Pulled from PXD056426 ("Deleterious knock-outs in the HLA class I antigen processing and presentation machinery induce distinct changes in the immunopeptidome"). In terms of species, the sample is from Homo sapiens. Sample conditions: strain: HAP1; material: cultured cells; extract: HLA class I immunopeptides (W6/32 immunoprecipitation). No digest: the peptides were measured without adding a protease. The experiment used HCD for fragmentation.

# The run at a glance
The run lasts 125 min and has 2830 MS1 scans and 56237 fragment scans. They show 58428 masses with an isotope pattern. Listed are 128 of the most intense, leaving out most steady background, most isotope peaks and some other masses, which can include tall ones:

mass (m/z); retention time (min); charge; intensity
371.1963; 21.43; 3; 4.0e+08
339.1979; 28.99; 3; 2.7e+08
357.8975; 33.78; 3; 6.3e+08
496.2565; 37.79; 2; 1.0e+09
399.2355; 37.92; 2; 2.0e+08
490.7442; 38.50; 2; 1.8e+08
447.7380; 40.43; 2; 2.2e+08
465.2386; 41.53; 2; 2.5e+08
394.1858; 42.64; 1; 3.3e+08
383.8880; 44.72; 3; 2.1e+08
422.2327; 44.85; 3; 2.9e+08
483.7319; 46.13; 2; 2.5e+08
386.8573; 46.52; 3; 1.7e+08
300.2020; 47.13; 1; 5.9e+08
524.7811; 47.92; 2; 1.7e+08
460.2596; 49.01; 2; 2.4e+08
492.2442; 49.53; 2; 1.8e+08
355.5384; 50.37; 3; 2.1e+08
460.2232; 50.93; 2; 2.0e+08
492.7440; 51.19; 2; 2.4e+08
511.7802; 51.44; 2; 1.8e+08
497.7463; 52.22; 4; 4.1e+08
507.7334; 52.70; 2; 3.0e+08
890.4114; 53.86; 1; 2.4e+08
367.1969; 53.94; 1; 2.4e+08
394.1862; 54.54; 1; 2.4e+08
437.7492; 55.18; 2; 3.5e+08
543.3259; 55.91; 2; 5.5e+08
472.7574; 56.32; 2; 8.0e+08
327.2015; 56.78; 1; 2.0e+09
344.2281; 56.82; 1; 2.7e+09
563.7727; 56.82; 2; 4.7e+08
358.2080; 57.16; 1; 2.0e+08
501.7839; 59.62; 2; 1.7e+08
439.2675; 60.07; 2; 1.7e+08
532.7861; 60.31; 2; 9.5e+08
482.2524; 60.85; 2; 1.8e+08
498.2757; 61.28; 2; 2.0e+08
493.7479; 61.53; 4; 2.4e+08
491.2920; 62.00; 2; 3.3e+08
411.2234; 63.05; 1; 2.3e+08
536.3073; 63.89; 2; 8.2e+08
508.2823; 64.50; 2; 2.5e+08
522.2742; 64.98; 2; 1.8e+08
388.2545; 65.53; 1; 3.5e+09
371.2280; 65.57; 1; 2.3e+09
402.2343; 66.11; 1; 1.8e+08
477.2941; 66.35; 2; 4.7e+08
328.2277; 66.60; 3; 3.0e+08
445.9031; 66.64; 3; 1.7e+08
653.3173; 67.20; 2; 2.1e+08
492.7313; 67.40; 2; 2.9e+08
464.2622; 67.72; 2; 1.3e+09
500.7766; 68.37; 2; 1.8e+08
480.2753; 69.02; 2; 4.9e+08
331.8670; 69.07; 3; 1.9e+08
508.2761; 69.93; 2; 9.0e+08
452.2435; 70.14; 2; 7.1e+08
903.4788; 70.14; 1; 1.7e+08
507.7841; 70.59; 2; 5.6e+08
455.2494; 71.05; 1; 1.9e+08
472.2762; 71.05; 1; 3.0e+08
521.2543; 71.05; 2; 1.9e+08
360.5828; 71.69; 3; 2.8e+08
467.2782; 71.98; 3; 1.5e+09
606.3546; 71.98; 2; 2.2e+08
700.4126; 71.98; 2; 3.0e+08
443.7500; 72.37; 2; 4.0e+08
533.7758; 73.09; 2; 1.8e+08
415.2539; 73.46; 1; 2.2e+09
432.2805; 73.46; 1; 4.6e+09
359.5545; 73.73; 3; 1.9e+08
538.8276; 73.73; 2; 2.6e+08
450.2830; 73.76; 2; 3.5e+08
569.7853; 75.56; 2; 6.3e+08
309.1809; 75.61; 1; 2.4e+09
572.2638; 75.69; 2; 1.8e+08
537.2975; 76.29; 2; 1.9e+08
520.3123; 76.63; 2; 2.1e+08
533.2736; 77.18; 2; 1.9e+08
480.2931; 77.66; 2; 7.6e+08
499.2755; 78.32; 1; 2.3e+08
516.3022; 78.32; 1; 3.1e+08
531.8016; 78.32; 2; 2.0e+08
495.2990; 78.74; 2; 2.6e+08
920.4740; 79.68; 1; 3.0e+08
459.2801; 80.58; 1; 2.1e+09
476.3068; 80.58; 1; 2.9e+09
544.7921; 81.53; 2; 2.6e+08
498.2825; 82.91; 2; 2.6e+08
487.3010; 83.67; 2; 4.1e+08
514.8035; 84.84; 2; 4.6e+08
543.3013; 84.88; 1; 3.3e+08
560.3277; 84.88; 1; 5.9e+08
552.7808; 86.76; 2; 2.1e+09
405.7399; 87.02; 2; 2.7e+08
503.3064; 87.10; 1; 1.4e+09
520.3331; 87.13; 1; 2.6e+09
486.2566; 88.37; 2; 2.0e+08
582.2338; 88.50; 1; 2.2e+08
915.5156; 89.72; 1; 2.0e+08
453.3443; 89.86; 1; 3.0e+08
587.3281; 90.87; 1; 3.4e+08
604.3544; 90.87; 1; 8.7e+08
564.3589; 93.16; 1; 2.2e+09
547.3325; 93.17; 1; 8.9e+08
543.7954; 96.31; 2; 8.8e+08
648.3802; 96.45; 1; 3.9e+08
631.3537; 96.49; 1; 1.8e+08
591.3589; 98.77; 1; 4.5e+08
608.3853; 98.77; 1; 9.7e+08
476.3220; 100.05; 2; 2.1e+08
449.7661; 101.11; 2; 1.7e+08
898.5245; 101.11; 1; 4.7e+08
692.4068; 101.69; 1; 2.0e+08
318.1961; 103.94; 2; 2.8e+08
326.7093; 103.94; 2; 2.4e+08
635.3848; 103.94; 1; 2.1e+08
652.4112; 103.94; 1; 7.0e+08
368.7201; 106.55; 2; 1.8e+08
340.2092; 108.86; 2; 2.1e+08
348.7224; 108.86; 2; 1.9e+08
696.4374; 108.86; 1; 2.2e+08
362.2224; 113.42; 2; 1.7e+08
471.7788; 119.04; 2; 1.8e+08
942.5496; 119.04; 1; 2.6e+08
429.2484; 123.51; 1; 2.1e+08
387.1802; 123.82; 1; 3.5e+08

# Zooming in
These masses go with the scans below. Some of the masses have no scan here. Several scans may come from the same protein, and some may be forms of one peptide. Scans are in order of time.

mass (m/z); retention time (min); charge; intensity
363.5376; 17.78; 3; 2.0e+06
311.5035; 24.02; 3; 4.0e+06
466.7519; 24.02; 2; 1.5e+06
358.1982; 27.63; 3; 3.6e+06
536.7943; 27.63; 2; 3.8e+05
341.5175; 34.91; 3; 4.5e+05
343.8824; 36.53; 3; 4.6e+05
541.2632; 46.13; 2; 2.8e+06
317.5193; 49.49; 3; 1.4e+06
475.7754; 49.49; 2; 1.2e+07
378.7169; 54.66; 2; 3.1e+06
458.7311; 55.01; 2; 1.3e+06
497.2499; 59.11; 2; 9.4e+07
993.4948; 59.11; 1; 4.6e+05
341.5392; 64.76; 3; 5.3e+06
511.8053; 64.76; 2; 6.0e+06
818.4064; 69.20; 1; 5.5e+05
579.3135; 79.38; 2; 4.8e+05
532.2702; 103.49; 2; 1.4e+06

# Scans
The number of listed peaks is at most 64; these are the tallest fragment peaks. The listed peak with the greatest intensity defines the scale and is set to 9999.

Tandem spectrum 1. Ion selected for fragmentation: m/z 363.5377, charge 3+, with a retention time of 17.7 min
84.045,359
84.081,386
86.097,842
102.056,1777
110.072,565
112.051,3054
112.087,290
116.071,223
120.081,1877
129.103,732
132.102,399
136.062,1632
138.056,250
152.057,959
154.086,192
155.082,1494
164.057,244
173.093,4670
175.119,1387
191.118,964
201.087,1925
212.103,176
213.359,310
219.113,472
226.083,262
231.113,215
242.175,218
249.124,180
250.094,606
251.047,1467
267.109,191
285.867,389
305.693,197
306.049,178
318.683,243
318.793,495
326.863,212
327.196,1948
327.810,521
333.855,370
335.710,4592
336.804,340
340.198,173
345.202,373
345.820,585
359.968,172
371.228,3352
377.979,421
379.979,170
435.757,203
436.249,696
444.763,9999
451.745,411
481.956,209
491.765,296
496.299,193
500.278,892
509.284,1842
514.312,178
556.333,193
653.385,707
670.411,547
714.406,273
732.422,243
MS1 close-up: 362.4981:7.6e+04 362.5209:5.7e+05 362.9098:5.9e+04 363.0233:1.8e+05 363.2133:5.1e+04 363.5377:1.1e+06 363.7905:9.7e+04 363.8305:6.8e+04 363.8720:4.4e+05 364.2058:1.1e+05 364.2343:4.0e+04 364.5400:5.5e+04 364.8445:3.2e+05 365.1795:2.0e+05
Fragment ions: y1 +R 175.119 | y5 670.411 | y5^2 335.710 | y6^2 +A 371.228 | y7^2 +F 444.763 | y8^2 +E 509.284 | b2 +AE 201.087 | y4-17 556.333 | y5-17 653.385 | y5-17^2 327.196 | y7-17^2 436.249 | y8-18^2 500.278 | a2 173.093 | internal FA-28 191.118 | internal PN 212.103 | internal FA 219.113 | internal PNK 340.198 | internal PNKR 496.299 | imm. E-18 84.045 | imm. K-17 84.081 | imm. E 102.056 | imm. R-17 112.087 | imm. F 120.081
Peptide call: AEFAPNKRR
Estimated confidence: 99%
Protein: Non-POU domain-containing octamer-binding protein (NONO, Q15233)

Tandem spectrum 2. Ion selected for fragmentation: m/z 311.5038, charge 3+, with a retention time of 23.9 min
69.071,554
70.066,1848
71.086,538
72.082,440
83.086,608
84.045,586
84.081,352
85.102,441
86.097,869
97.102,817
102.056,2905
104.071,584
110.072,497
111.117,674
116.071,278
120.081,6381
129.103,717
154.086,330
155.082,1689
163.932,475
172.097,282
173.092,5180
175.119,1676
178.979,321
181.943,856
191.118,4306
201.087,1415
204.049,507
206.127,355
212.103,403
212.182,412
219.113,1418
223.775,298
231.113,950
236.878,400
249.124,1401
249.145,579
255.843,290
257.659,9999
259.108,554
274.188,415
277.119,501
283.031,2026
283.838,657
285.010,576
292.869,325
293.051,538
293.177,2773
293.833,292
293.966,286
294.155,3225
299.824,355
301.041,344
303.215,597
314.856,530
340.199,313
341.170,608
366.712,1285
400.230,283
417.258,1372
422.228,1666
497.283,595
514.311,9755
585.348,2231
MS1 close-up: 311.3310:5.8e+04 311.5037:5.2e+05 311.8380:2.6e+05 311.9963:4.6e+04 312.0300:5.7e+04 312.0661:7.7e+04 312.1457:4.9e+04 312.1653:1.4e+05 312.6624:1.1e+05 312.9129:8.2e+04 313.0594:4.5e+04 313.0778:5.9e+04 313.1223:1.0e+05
Relative to scan 1, this peptide measures about 156.10 Da lighter. Recurring here: that scan's b2 and y1. Moved by the same mass, divided by the ion's charge: scan 1's y5 to 514.311 (y4 here), y5^2 to 257.659 (y4^2 here), y6^2 to 293.177 (y5^2 here), y7^2 to 366.712 (y6^2 here).
Fragment ions: y1 +R 175.119 | y2 +K 303.215 | y3 +N 417.258 | y4 +P 514.311 | y4^2 257.659 | y5 +A 585.348 | y5^2 293.177 | y6^2 +F 366.712 | b2 +AE 201.087 | y3-17 400.230 | y4-17 497.283 | y4-17^2 249.145 | y7-18^2 422.228 | a2 173.092 | internal FA-28 191.118 | internal PN 212.103 | internal FA 219.113 | internal EF-28 249.124 | internal EF-18 259.108 | internal EF 277.119 | internal PNK 340.199 | imm. P 70.066 | imm. E-18 84.045 | imm. K-17 84.081 | imm. E 102.056 | imm. F 120.081
Peptide call: AEFAPNKR
Estimated confidence: 99%
Protein: Non-POU domain-containing octamer-binding protein (NONO, Q15233)

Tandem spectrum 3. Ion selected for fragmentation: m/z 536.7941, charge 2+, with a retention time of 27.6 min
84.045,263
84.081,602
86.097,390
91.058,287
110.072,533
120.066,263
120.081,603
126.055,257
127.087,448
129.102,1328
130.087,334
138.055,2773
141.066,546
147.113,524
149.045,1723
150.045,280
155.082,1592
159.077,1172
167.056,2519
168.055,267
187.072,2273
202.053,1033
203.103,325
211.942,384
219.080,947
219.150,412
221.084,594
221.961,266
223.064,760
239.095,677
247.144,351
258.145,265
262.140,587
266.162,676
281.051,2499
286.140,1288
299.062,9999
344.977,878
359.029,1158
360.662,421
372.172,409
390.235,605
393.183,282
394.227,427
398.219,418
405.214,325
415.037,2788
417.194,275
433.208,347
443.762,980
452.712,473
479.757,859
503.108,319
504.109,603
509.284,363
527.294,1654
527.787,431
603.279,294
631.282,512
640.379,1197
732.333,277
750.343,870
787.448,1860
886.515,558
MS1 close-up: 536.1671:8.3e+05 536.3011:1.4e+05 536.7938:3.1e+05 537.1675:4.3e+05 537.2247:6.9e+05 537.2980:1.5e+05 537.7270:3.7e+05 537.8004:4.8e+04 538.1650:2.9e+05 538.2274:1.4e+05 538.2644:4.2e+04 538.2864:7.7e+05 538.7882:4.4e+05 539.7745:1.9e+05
Fragment ions: y1 +K 147.113 | y2 +D 262.140 | y3 +K 390.235 | y4 +H 527.294 | y5 +I 640.379 | y6 +F 787.448 | y6^2 394.227 | y7 +V 886.515 | y7^2 443.762 | b2 +GE 187.072 | b3 +V 286.140 | b4 +F 433.208 | y1-18 129.102 | y1-17 130.087 | y4-18 509.284 | a2 159.077 | a3 258.145 | a4 405.214 | parent-18^2 527.787 | internal FIH 398.219 | imm. E-18 84.045 | imm. K-17 84.081 | imm. L/I 86.097 | imm. H 110.072 | imm. F 120.081
Peptide call: GEVFIHKDK
Estimated confidence: 99%
Protein: Non-POU domain-containing octamer-binding protein (NONO, Q15233)

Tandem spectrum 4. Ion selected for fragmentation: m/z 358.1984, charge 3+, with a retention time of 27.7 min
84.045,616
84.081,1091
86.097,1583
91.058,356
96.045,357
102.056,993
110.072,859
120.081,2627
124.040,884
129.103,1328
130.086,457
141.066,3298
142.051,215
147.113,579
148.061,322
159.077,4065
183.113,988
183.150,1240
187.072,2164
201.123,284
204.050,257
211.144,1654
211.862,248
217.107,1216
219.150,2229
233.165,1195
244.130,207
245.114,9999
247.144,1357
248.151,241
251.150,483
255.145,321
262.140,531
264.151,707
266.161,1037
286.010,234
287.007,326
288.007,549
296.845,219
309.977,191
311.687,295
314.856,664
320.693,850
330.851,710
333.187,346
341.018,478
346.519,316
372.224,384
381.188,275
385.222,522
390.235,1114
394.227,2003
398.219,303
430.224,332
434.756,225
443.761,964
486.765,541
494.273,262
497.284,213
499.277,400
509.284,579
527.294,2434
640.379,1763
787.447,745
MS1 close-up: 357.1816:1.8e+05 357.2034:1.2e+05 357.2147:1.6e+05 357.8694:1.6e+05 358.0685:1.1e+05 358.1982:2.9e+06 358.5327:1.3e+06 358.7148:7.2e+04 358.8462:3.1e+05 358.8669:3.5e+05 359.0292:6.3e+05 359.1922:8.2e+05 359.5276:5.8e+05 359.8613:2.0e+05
Same neutral mass as scan 3, in a different charge state and at about the same time. Recurring here: that scan's y1, y2, y3, y4, y5, y6, y6^2 and y7^2.
Fragment ions: y1 +K 147.113 | y2 +D 262.140 | y3 +K 390.235 | y4 +H 527.294 | y4^2 264.151 | y5 +I 640.379 | y5^2 320.693 | y6 +F 787.447 | y6^2 394.227 | y7^2 +V 443.761 | b2 +GE 187.072 | y1-18 129.103 | y1-17 130.086 | y2-18 244.130 | y2-17 245.114 | y3-18 372.224 | y4-18 509.284 | y4-18^2 255.145 | y5-18^2 311.687 | y6-18^2 385.222 | y7-18^2 434.756 | y8-18^2 499.277 | a2 159.077 | internal VF-28 219.150 | internal VF 247.144 | internal IH 251.150 | internal HK 266.161 | internal HKD 381.188 | internal FIH 398.219 | internal IHKD 494.273 | internal VFIH 497.284 | imm. E-18 84.045 | imm. K-17 84.081 | imm. L/I 86.097 | imm. E 102.056 | imm. H 110.072 | imm. F 120.081
Peptide call: GEVFIHKDK
Estimated confidence: 99%
Protein: Non-POU domain-containing octamer-binding protein (NONO, Q15233)

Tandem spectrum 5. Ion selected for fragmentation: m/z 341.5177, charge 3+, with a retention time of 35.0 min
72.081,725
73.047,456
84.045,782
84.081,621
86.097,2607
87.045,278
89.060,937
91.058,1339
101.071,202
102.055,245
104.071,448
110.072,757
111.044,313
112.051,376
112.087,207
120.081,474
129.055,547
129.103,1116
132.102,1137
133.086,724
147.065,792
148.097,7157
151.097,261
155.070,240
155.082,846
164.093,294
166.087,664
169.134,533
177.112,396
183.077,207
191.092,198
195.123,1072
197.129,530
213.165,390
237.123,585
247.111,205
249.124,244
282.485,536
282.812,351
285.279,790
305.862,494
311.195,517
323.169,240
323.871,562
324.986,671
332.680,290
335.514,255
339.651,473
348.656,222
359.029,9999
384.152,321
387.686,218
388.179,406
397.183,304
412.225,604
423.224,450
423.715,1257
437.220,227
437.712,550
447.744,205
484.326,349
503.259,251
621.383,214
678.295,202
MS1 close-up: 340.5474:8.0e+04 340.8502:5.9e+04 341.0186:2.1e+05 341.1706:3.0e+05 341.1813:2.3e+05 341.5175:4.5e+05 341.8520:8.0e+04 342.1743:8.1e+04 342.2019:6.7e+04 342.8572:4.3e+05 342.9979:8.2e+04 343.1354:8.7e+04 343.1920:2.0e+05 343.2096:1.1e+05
Fragment ions: y1 +L 132.102 | y4 +RPV 484.326 | y5 +H 621.383 | y5^2 311.195 | y7^2 +SD 412.225 | y8^2 +A 447.744 | b2-17 183.077 | b4-18 384.152 | b6-17 678.295 | b6-17^2 339.651 | b7-18^2 387.686 | b7-17^2 388.179 | b8-18^2 437.220 | b8-17^2 437.712 | a1 101.071 | parent-18^3 335.514 | imm. V 72.081 | imm. Q-17 84.045 | imm. L/I 86.097 | imm. H 110.072 | imm. R-17 112.087
Peptide call: QASDHRPVL
Estimated confidence: 99%
Protein: Synaptojanin-2 (SYNJ2, O15056)

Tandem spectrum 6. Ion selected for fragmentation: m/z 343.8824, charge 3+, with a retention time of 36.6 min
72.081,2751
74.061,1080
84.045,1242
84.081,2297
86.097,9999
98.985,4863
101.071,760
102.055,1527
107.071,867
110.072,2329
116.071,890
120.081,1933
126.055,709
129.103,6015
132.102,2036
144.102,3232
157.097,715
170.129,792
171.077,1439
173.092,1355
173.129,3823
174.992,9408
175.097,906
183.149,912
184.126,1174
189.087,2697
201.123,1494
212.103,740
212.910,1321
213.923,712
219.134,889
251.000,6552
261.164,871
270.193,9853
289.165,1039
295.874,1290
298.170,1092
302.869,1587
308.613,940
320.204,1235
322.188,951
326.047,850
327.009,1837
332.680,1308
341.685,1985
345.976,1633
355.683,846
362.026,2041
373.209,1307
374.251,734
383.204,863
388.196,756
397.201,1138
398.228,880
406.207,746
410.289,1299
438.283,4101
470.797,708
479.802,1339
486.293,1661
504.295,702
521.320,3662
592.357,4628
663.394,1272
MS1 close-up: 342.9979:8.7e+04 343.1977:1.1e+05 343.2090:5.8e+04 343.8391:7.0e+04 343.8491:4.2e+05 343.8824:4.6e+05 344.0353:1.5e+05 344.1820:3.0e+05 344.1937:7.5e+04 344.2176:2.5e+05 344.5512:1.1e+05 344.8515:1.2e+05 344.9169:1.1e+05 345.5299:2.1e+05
Fragment ions: y3 +RKA 374.251 | y4 +F 521.320 | y4^2 261.164 | y5 +A 592.357 | y6 +A 663.394 | b2 +RL 270.193 | b3^2 +P 184.126 | b4 +A 438.283 | b8^2 470.797 | y2-17 201.123 | y4-17 504.295 | a4 410.289 | imm. K-17 84.081 | imm. L/I 86.097 | imm. F 120.081
Peptide call: RLPAAFRKA
Estimated confidence: 99%
Protein: Tubulin epsilon and delta complex protein 2 (TEDC2, Q7L2K0)

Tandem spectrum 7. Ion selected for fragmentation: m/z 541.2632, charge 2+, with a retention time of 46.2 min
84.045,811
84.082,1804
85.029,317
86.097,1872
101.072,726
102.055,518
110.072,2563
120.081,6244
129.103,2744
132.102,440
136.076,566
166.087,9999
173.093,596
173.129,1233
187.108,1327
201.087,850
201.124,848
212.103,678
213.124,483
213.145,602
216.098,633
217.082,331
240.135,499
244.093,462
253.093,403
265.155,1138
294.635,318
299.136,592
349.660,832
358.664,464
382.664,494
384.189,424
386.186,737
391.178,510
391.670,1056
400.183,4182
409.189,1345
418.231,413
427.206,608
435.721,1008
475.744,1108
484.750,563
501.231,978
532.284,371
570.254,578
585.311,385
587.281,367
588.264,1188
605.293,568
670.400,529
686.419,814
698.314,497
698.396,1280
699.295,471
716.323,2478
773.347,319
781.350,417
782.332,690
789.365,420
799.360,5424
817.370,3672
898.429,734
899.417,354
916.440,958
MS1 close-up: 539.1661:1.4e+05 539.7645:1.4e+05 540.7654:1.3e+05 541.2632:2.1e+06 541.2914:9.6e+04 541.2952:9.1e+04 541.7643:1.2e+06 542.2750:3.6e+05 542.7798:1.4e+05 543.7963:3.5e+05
Fragment ions: y1 +F 166.087 | y2 +V 265.155 | b4 501.231 | b5 +S 588.264 | b5^2 294.635 | b6 +Q 716.323 | b6^2 358.664 | b7 +T 817.370 | b7^2 409.189 | b8 +V 916.440 | b2-18 240.135 | b5-18 570.254 | b6-18 698.314 | b6-17 699.295 | b6-18^2 349.660 | b7-18 799.360 | b7-18^2 400.183 | b8-18 898.429 | b8-17 899.417 | internal TV-28 173.129 | internal TV 201.124 | internal SQ 216.098 | internal ES 217.082 | internal EN 244.093 | imm. E-18 84.045 | imm. K-17 84.082 | imm. Q 101.072 | imm. E 102.055 | imm. F 120.081
Peptide call: KENESQTVF
Estimated confidence: 99%
Protein: Zinc finger and BTB domain-containing protein 21 (ZBTB21, Q9ULJ3)

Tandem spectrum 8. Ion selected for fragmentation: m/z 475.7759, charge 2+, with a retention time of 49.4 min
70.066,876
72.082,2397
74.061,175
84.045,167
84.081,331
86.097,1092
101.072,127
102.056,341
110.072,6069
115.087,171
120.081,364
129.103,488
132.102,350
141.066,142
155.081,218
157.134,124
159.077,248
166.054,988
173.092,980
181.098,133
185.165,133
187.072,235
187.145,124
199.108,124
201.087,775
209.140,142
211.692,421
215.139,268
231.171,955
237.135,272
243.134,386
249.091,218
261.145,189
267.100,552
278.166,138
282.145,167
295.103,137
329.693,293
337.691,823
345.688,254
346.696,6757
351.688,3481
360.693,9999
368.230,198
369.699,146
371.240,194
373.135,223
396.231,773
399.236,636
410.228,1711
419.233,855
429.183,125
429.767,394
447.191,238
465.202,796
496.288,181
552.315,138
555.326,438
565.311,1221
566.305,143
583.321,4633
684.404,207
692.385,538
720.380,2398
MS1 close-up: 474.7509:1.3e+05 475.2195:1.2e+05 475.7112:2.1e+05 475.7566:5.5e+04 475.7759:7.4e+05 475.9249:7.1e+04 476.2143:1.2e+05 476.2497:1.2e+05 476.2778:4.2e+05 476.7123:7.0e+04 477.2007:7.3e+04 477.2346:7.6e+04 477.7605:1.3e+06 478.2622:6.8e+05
Fragment ions: y1 +L 132.102 | y2 +V 231.171 | y3 +H 368.230 | y5 +PS 552.315 | b3 +REI 399.236 | b4 +P 496.288 | b5 +S 583.321 | b6 +H 720.380 | b6^2 360.693 | b7^2 +V 410.228 | b5-18 565.311 | b6-18^2 351.688 | a3 371.240 | a5 555.326 | a6 692.385 | internal HV-28 209.140 | internal EI-28 215.139 | internal HV 237.135 | internal EI 243.134 | imm. P 70.066 | imm. V 72.082 | imm. E-18 84.045 | imm. L/I 86.097 | imm. E 102.056 | imm. H 110.072
Peptide call: REIPSHVL
Estimated confidence: 98%
Protein: Elongin-C (ELOC, Q15369)

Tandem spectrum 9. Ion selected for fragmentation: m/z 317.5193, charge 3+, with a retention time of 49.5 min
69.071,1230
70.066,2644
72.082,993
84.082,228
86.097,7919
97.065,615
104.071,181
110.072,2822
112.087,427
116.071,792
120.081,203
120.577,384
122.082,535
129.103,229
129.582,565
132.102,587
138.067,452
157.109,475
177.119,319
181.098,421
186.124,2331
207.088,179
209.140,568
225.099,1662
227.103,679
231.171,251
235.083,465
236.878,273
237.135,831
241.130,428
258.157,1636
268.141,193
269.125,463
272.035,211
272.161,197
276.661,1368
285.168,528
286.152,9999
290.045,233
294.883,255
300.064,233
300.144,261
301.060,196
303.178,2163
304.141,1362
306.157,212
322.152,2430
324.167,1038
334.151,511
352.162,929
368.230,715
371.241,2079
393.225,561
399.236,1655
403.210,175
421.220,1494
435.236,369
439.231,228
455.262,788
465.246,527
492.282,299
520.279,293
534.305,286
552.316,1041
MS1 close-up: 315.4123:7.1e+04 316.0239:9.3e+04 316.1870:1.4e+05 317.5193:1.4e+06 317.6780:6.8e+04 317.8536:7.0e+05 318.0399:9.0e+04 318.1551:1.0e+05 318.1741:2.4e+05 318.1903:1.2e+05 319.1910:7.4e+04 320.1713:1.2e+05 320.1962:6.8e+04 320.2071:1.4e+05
Same neutral mass as scan 8, at another charge and at about the same time. Recurring here: that scan's b3, y1, y2, y3 and y5.
Fragment ions: y1 +L 132.102 | y2 +V 231.171 | y3 +H 368.230 | y4 +S 455.262 | y5 +P 552.316 | y5^2 276.661 | b2 +RE 286.152 | b3 +I 399.236 | y5-18 534.305 | b2-18 268.141 | b2-17 269.125 | a2 258.157 | a3 371.241 | internal SH-18 207.088 | internal HV-28 209.140 | internal SH 225.099 | internal HV 237.135 | internal PSH-18 304.141 | internal SHV-18 306.157 | internal PSH 322.152 | internal SHV 324.167 | internal PSHV 421.220 | internal IPSH 435.236 | imm. P 70.066 | imm. V 72.082 | imm. L/I 86.097 | imm. H 110.072 | imm. R-17 112.087
Peptide call: REIPSHVL
Estimated confidence: 99%
Protein: Elongin-C (ELOC, Q15369)

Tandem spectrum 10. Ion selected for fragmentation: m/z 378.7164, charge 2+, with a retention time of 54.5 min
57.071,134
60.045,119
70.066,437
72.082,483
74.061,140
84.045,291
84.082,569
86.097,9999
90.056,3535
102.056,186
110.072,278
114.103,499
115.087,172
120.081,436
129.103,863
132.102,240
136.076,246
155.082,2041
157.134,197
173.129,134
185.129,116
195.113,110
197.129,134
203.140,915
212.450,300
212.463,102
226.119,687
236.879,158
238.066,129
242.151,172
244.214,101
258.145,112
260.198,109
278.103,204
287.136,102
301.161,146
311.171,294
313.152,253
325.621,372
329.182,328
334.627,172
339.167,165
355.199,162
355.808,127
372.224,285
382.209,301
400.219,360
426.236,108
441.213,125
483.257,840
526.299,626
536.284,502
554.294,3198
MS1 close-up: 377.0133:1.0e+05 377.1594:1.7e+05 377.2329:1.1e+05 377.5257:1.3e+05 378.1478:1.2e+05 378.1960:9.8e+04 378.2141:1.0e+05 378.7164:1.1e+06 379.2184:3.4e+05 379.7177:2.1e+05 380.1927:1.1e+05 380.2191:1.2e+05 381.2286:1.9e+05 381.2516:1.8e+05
Fragment ions: y1 +A 90.056 | y2 +L 203.140 | b2 +AL 185.129 | b3 +G 242.151 | b4 +S 329.182 | b5 +P 426.236 | b6 +G 483.257 | b7 +A 554.294 | b4-18 311.171 | b7-18 536.284 | a2 157.134 | a7 526.299 | internal PG 155.082 | internal PGA 226.119 | internal LGS 258.145 | internal SPGA 313.152 | internal LGSP 355.199 | imm. S 60.045 | imm. P 70.066 | imm. L/I 86.097
Peptide call: ALGSPGALA
Estimated confidence: 80%
Alternative assignments: EKPAGAIA (15%)
The fragments do not clearly separate these candidates.
Protein: LIM domain-containing protein ajuba (AJUBA, Q96IF1), if the peptide is right

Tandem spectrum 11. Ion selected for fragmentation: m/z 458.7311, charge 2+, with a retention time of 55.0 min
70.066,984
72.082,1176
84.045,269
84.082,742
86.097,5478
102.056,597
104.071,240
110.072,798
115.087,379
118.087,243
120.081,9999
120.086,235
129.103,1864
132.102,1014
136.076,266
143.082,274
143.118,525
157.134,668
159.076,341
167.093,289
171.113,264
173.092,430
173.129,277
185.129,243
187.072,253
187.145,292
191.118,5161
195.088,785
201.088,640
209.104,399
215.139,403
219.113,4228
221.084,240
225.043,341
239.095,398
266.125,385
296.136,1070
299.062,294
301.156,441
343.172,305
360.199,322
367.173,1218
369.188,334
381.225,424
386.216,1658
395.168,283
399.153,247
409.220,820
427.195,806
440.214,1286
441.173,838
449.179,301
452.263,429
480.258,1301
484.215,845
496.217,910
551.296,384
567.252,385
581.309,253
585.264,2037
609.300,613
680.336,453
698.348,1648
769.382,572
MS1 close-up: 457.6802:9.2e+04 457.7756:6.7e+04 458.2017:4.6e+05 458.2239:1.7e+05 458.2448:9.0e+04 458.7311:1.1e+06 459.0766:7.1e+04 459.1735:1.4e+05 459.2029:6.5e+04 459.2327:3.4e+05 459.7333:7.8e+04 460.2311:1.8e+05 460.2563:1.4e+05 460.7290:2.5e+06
Fragment ions: y4 427.195 | y5 +G 484.215 | y6 +T 585.264 | y8 +AI 769.382 | b2 +FA 219.113 | y2-18 201.088 | y6-18 567.252 | y7-18 680.336 | a2 191.118 | internal AI-28 157.134 | internal TG 159.076 | internal GH-28 167.093 | internal AI 185.129 | internal IT-28 187.145 | internal GH 195.088 | internal HA 209.104 | internal IT 215.139 | internal GHA 266.125 | internal TGH 296.136 | internal TGHA 367.173 | internal GHAE 395.168 | internal ITGH 409.220 | imm. E-18 84.045 | imm. L/I 86.097 | imm. E 102.056 | imm. H 110.072 | imm. F 120.081
Peptide call: FAITGHAEA
Estimated confidence: 99%
Protein: Transcription factor BTF3 homolog 4 (BTF3L4, Q96K17)

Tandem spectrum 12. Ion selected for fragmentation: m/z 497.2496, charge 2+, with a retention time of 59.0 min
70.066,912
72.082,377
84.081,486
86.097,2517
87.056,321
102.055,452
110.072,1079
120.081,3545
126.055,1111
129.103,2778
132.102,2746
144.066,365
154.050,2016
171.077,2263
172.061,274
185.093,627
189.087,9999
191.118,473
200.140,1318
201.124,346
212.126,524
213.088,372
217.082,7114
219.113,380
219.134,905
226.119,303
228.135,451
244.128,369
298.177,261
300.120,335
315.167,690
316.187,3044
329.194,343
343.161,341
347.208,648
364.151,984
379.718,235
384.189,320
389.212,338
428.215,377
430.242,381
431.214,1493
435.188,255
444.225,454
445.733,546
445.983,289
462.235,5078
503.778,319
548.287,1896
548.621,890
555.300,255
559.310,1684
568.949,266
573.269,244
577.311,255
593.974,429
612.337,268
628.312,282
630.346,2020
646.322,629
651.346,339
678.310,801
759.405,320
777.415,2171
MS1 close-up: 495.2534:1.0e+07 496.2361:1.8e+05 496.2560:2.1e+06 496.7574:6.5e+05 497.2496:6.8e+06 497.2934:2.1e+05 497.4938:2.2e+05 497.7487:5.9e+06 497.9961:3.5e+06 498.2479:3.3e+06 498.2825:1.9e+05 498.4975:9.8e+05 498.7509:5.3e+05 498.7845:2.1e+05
Fragment ions: y1 +L 132.102 | y2 +S 219.134 | y3 +P 316.187 | y4 +D 431.214 | y5 +K 559.310 | y6 +A 630.346 | y7 +F 777.415 | y7^2 389.212 | b2 +SE 217.082 | b3 +F 364.151 | b4 +A 435.188 | b6 +KD 678.310 | y2-18 201.124 | y3-18 298.177 | y6-18 612.337 | y7-18 759.405 | a2 189.087 | internal PS 185.093 | internal FA-28 191.118 | internal AK 200.140 | internal DP 213.088 | internal FA 219.113 | internal KD 244.128 | internal DPS 300.120 | internal AKD 315.167 | internal FAK 347.208 | internal KDPS 428.215 | internal FAKD 462.235 | imm. P 70.066 | imm. K-17 84.081 | imm. L/I 86.097 | imm. E 102.055 | imm. F 120.081
Peptide call: SEFAKDPSL
Estimated confidence: 99%
Protein: Protein regulator of cytokinesis 1 (PRC1, O43663)

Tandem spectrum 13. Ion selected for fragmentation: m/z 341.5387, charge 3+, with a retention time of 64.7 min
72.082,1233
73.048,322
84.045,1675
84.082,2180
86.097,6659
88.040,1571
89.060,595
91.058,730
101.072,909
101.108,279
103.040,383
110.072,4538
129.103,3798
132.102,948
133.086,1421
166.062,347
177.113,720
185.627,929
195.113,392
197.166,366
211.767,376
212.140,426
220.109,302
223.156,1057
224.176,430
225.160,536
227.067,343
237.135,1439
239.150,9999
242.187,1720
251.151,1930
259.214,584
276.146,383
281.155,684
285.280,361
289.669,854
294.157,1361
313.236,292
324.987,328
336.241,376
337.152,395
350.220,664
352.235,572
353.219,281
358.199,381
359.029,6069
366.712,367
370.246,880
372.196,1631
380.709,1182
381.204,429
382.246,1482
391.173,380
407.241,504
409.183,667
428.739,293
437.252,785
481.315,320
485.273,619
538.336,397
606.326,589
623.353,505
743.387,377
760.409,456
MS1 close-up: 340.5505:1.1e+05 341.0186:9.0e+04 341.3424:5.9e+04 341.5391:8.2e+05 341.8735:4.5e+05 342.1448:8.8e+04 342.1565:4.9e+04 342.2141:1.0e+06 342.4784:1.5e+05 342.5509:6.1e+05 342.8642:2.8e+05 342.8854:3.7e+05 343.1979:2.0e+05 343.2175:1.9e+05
Fragment ions: y1 +I 132.102 | y3 +HI 382.246 | y4 +V 481.315 | y5 +G 538.336 | b2 +KL 242.187 | b3 +Q 370.246 | b3^2 185.627 | b4 +D 485.273 | b2-18 224.176 | b2-17 225.160 | b3-18 352.235 | b3-17 353.219 | b3-17^2 177.113 | b6-18 623.353 | b7-18 760.409 | b7-18^2 380.709 | b7-17^2 381.204 | b8-18^2 437.252 | a1 101.108 | internal GVH 294.157 | internal VHI 350.220 | internal GVHI 407.241 | internal DGVH 409.183 | imm. V 72.082 | imm. Q-17 84.045 | imm. K-17 84.082 | imm. L/I 86.097 | imm. D 88.040 | imm. Q 101.072 | imm. H 110.072
Peptide call: KLQDGVHII
Estimated confidence: 99%
Protein: Probable U3 small nucleolar RNA-associated protein 11 (UTP11, Q9Y3A2)

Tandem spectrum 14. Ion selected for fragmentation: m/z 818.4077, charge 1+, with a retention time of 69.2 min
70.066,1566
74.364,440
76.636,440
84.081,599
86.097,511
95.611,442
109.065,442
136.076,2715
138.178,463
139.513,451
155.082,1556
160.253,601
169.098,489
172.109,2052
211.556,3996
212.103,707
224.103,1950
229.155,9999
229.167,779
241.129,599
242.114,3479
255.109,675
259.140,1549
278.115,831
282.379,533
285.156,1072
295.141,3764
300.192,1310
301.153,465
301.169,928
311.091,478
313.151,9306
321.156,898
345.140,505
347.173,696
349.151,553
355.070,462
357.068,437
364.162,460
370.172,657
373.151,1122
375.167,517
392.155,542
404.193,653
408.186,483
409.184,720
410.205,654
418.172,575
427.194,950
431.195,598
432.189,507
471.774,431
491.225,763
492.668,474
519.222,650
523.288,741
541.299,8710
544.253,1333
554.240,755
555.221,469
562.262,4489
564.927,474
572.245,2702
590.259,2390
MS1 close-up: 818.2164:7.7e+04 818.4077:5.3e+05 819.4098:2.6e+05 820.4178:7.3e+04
Fragment ions: y2 +PL 229.155 | y3 +A 300.192 | y6 +PGS 541.299 | b3 +GGY 278.115 | b4 +P 375.167 | b5 +G 432.189 | b6 +S 519.222 | b7 +A 590.259 | y6-18 523.288 | b7-18 572.245 | a4 347.173 | a5 404.193 | a6 491.225 | a7 562.262 | internal PGS-18 224.103 | internal PGS 242.114 | internal PGSA 313.151 | internal PGSAP 410.205 | imm. P 70.066 | imm. L/I 86.097 | imm. Y 136.076
Peptide call: GGYPGSAPL
Estimated confidence: 90%
Protein: Protein regulator of cytokinesis 1 (PRC1, O43663)

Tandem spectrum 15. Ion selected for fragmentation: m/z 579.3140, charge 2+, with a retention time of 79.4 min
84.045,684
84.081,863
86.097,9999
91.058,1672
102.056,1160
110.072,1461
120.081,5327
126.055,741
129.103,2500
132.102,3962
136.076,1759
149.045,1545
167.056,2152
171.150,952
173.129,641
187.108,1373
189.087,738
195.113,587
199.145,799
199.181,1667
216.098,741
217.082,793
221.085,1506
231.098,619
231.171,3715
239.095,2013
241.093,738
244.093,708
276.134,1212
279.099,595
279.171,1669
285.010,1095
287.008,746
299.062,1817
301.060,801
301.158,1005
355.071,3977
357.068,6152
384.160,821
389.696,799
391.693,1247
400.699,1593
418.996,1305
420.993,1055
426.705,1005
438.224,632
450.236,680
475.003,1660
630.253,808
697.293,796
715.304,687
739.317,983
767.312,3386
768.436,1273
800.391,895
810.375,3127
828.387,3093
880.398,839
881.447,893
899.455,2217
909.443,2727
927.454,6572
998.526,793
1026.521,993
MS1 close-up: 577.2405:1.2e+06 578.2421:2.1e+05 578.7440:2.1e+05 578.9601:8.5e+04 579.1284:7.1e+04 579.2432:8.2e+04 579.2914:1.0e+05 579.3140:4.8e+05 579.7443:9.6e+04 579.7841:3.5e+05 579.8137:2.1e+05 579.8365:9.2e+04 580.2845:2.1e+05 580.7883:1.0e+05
Fragment ions: y1 +L 132.102 | y2 +V 231.171 | b6 715.304 | b7 +I 828.387 | b8 +V 927.454 | b9 +V 1026.521 | b6-18 697.293 | b7-18 810.375 | b8-18 909.443 | a1 102.056 | a2 231.098 | a7 800.391 | a8 899.455 | a9 998.526 | imm. E-18 84.045 | imm. L/I 86.097
Peptide call: EEENRGIVVL
Estimated confidence: 85%
Protein: Methylglutaconyl-CoA hydratase, mitochondrial (AUH, Q13825)

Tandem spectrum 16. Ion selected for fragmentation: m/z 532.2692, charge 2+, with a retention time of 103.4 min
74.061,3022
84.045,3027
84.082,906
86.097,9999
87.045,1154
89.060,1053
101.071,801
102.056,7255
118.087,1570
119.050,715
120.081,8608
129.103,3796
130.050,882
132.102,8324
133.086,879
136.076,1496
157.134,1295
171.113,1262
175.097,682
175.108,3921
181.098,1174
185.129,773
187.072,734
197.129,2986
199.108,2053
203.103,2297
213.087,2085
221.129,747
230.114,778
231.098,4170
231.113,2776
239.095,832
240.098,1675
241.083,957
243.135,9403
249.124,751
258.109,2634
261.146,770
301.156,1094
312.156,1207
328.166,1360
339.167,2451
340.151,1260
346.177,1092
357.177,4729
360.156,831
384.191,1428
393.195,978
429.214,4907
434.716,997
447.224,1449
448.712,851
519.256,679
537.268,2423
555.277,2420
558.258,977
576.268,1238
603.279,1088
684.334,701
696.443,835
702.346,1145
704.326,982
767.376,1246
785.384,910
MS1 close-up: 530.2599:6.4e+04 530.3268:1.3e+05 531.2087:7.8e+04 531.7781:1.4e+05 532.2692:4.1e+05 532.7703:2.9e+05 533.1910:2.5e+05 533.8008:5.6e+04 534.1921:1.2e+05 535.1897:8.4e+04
Fragment ions: y1 +L 132.102 | y2 +E 261.146 | b2 +QE 258.109 | b3 +V 357.177 | b5 +PT 555.277 | b6 +F 702.346 | y2-18 243.135 | b2-18 240.098 | b2-17 241.083 | b3-18 339.167 | b3-17 340.151 | b5-18 537.268 | b6-18 684.334 | b7-18 785.384 | a1 101.071 | a2 230.114 | internal PT-28 171.113 | internal PT-18 181.098 | internal VP 197.129 | internal PT 199.108 | internal TE-28 203.103 | internal TE-18 213.087 | internal TF-28 221.129 | internal TE 231.098 | internal TF-18 231.113 | internal TF 249.124 | internal PTF-18 328.166 | internal PTF 346.177 | internal PTFT 447.224 | internal PTFTE 576.268 | imm. T 74.061 | imm. E-18 84.045 | imm. L/I 86.097 | imm. E 102.056 | imm. F 120.081
Peptide call: QEVPTFTEL
Estimated confidence: 99%
Protein: DNA/RNA-binding protein KIN17 (KIN, O60870)

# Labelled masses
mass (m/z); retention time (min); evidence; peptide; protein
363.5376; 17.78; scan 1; AEFAPNKRR; NONO
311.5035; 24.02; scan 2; AEFAPNKR; NONO
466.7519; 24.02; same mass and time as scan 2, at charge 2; AEFAPNKR; NONO
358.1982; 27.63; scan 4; GEVFIHKDK; NONO
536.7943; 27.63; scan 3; GEVFIHKDK; NONO
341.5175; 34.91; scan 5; QASDHRPVL; SYNJ2
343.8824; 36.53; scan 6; RLPAAFRKA; TEDC2
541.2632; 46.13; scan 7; KENESQTVF; ZBTB21
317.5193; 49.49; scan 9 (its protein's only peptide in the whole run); REIPSHVL; ELOC (rests on one peptide)
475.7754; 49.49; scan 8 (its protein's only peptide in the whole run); REIPSHVL; ELOC (rests on one peptide)
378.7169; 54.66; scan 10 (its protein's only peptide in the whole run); ALGSPGALA (uncertain); AJUBA, if the peptide is right (rests on one peptide)
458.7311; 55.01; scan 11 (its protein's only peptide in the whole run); FAITGHAEA; BTF3L4 (rests on one peptide)
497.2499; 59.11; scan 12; SEFAKDPSL; PRC1
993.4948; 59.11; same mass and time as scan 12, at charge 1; SEFAKDPSL; PRC1
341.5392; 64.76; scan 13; KLQDGVHII; UTP11
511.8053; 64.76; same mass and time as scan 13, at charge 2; KLQDGVHII; UTP11
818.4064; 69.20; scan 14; GGYPGSAPL; PRC1
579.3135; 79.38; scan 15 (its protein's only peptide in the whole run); EEENRGIVVL; AUH (rests on one peptide)
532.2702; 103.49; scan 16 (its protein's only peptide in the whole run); QEVPTFTEL; KIN (rests on one peptide)

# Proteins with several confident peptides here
- Scans 1, 2, 3 and 4: 3 peptides of Non-POU domain-containing octamer-binding protein (NONO, Q15233). These scans cover residues 101-109 and 461-469 of its 471 residues.
- Scans 12 and 14: 2 peptides of Protein regulator of cytokinesis 1 (PRC1, O43663). These scans cover residues 558-566 and 580-588 of its 620 residues.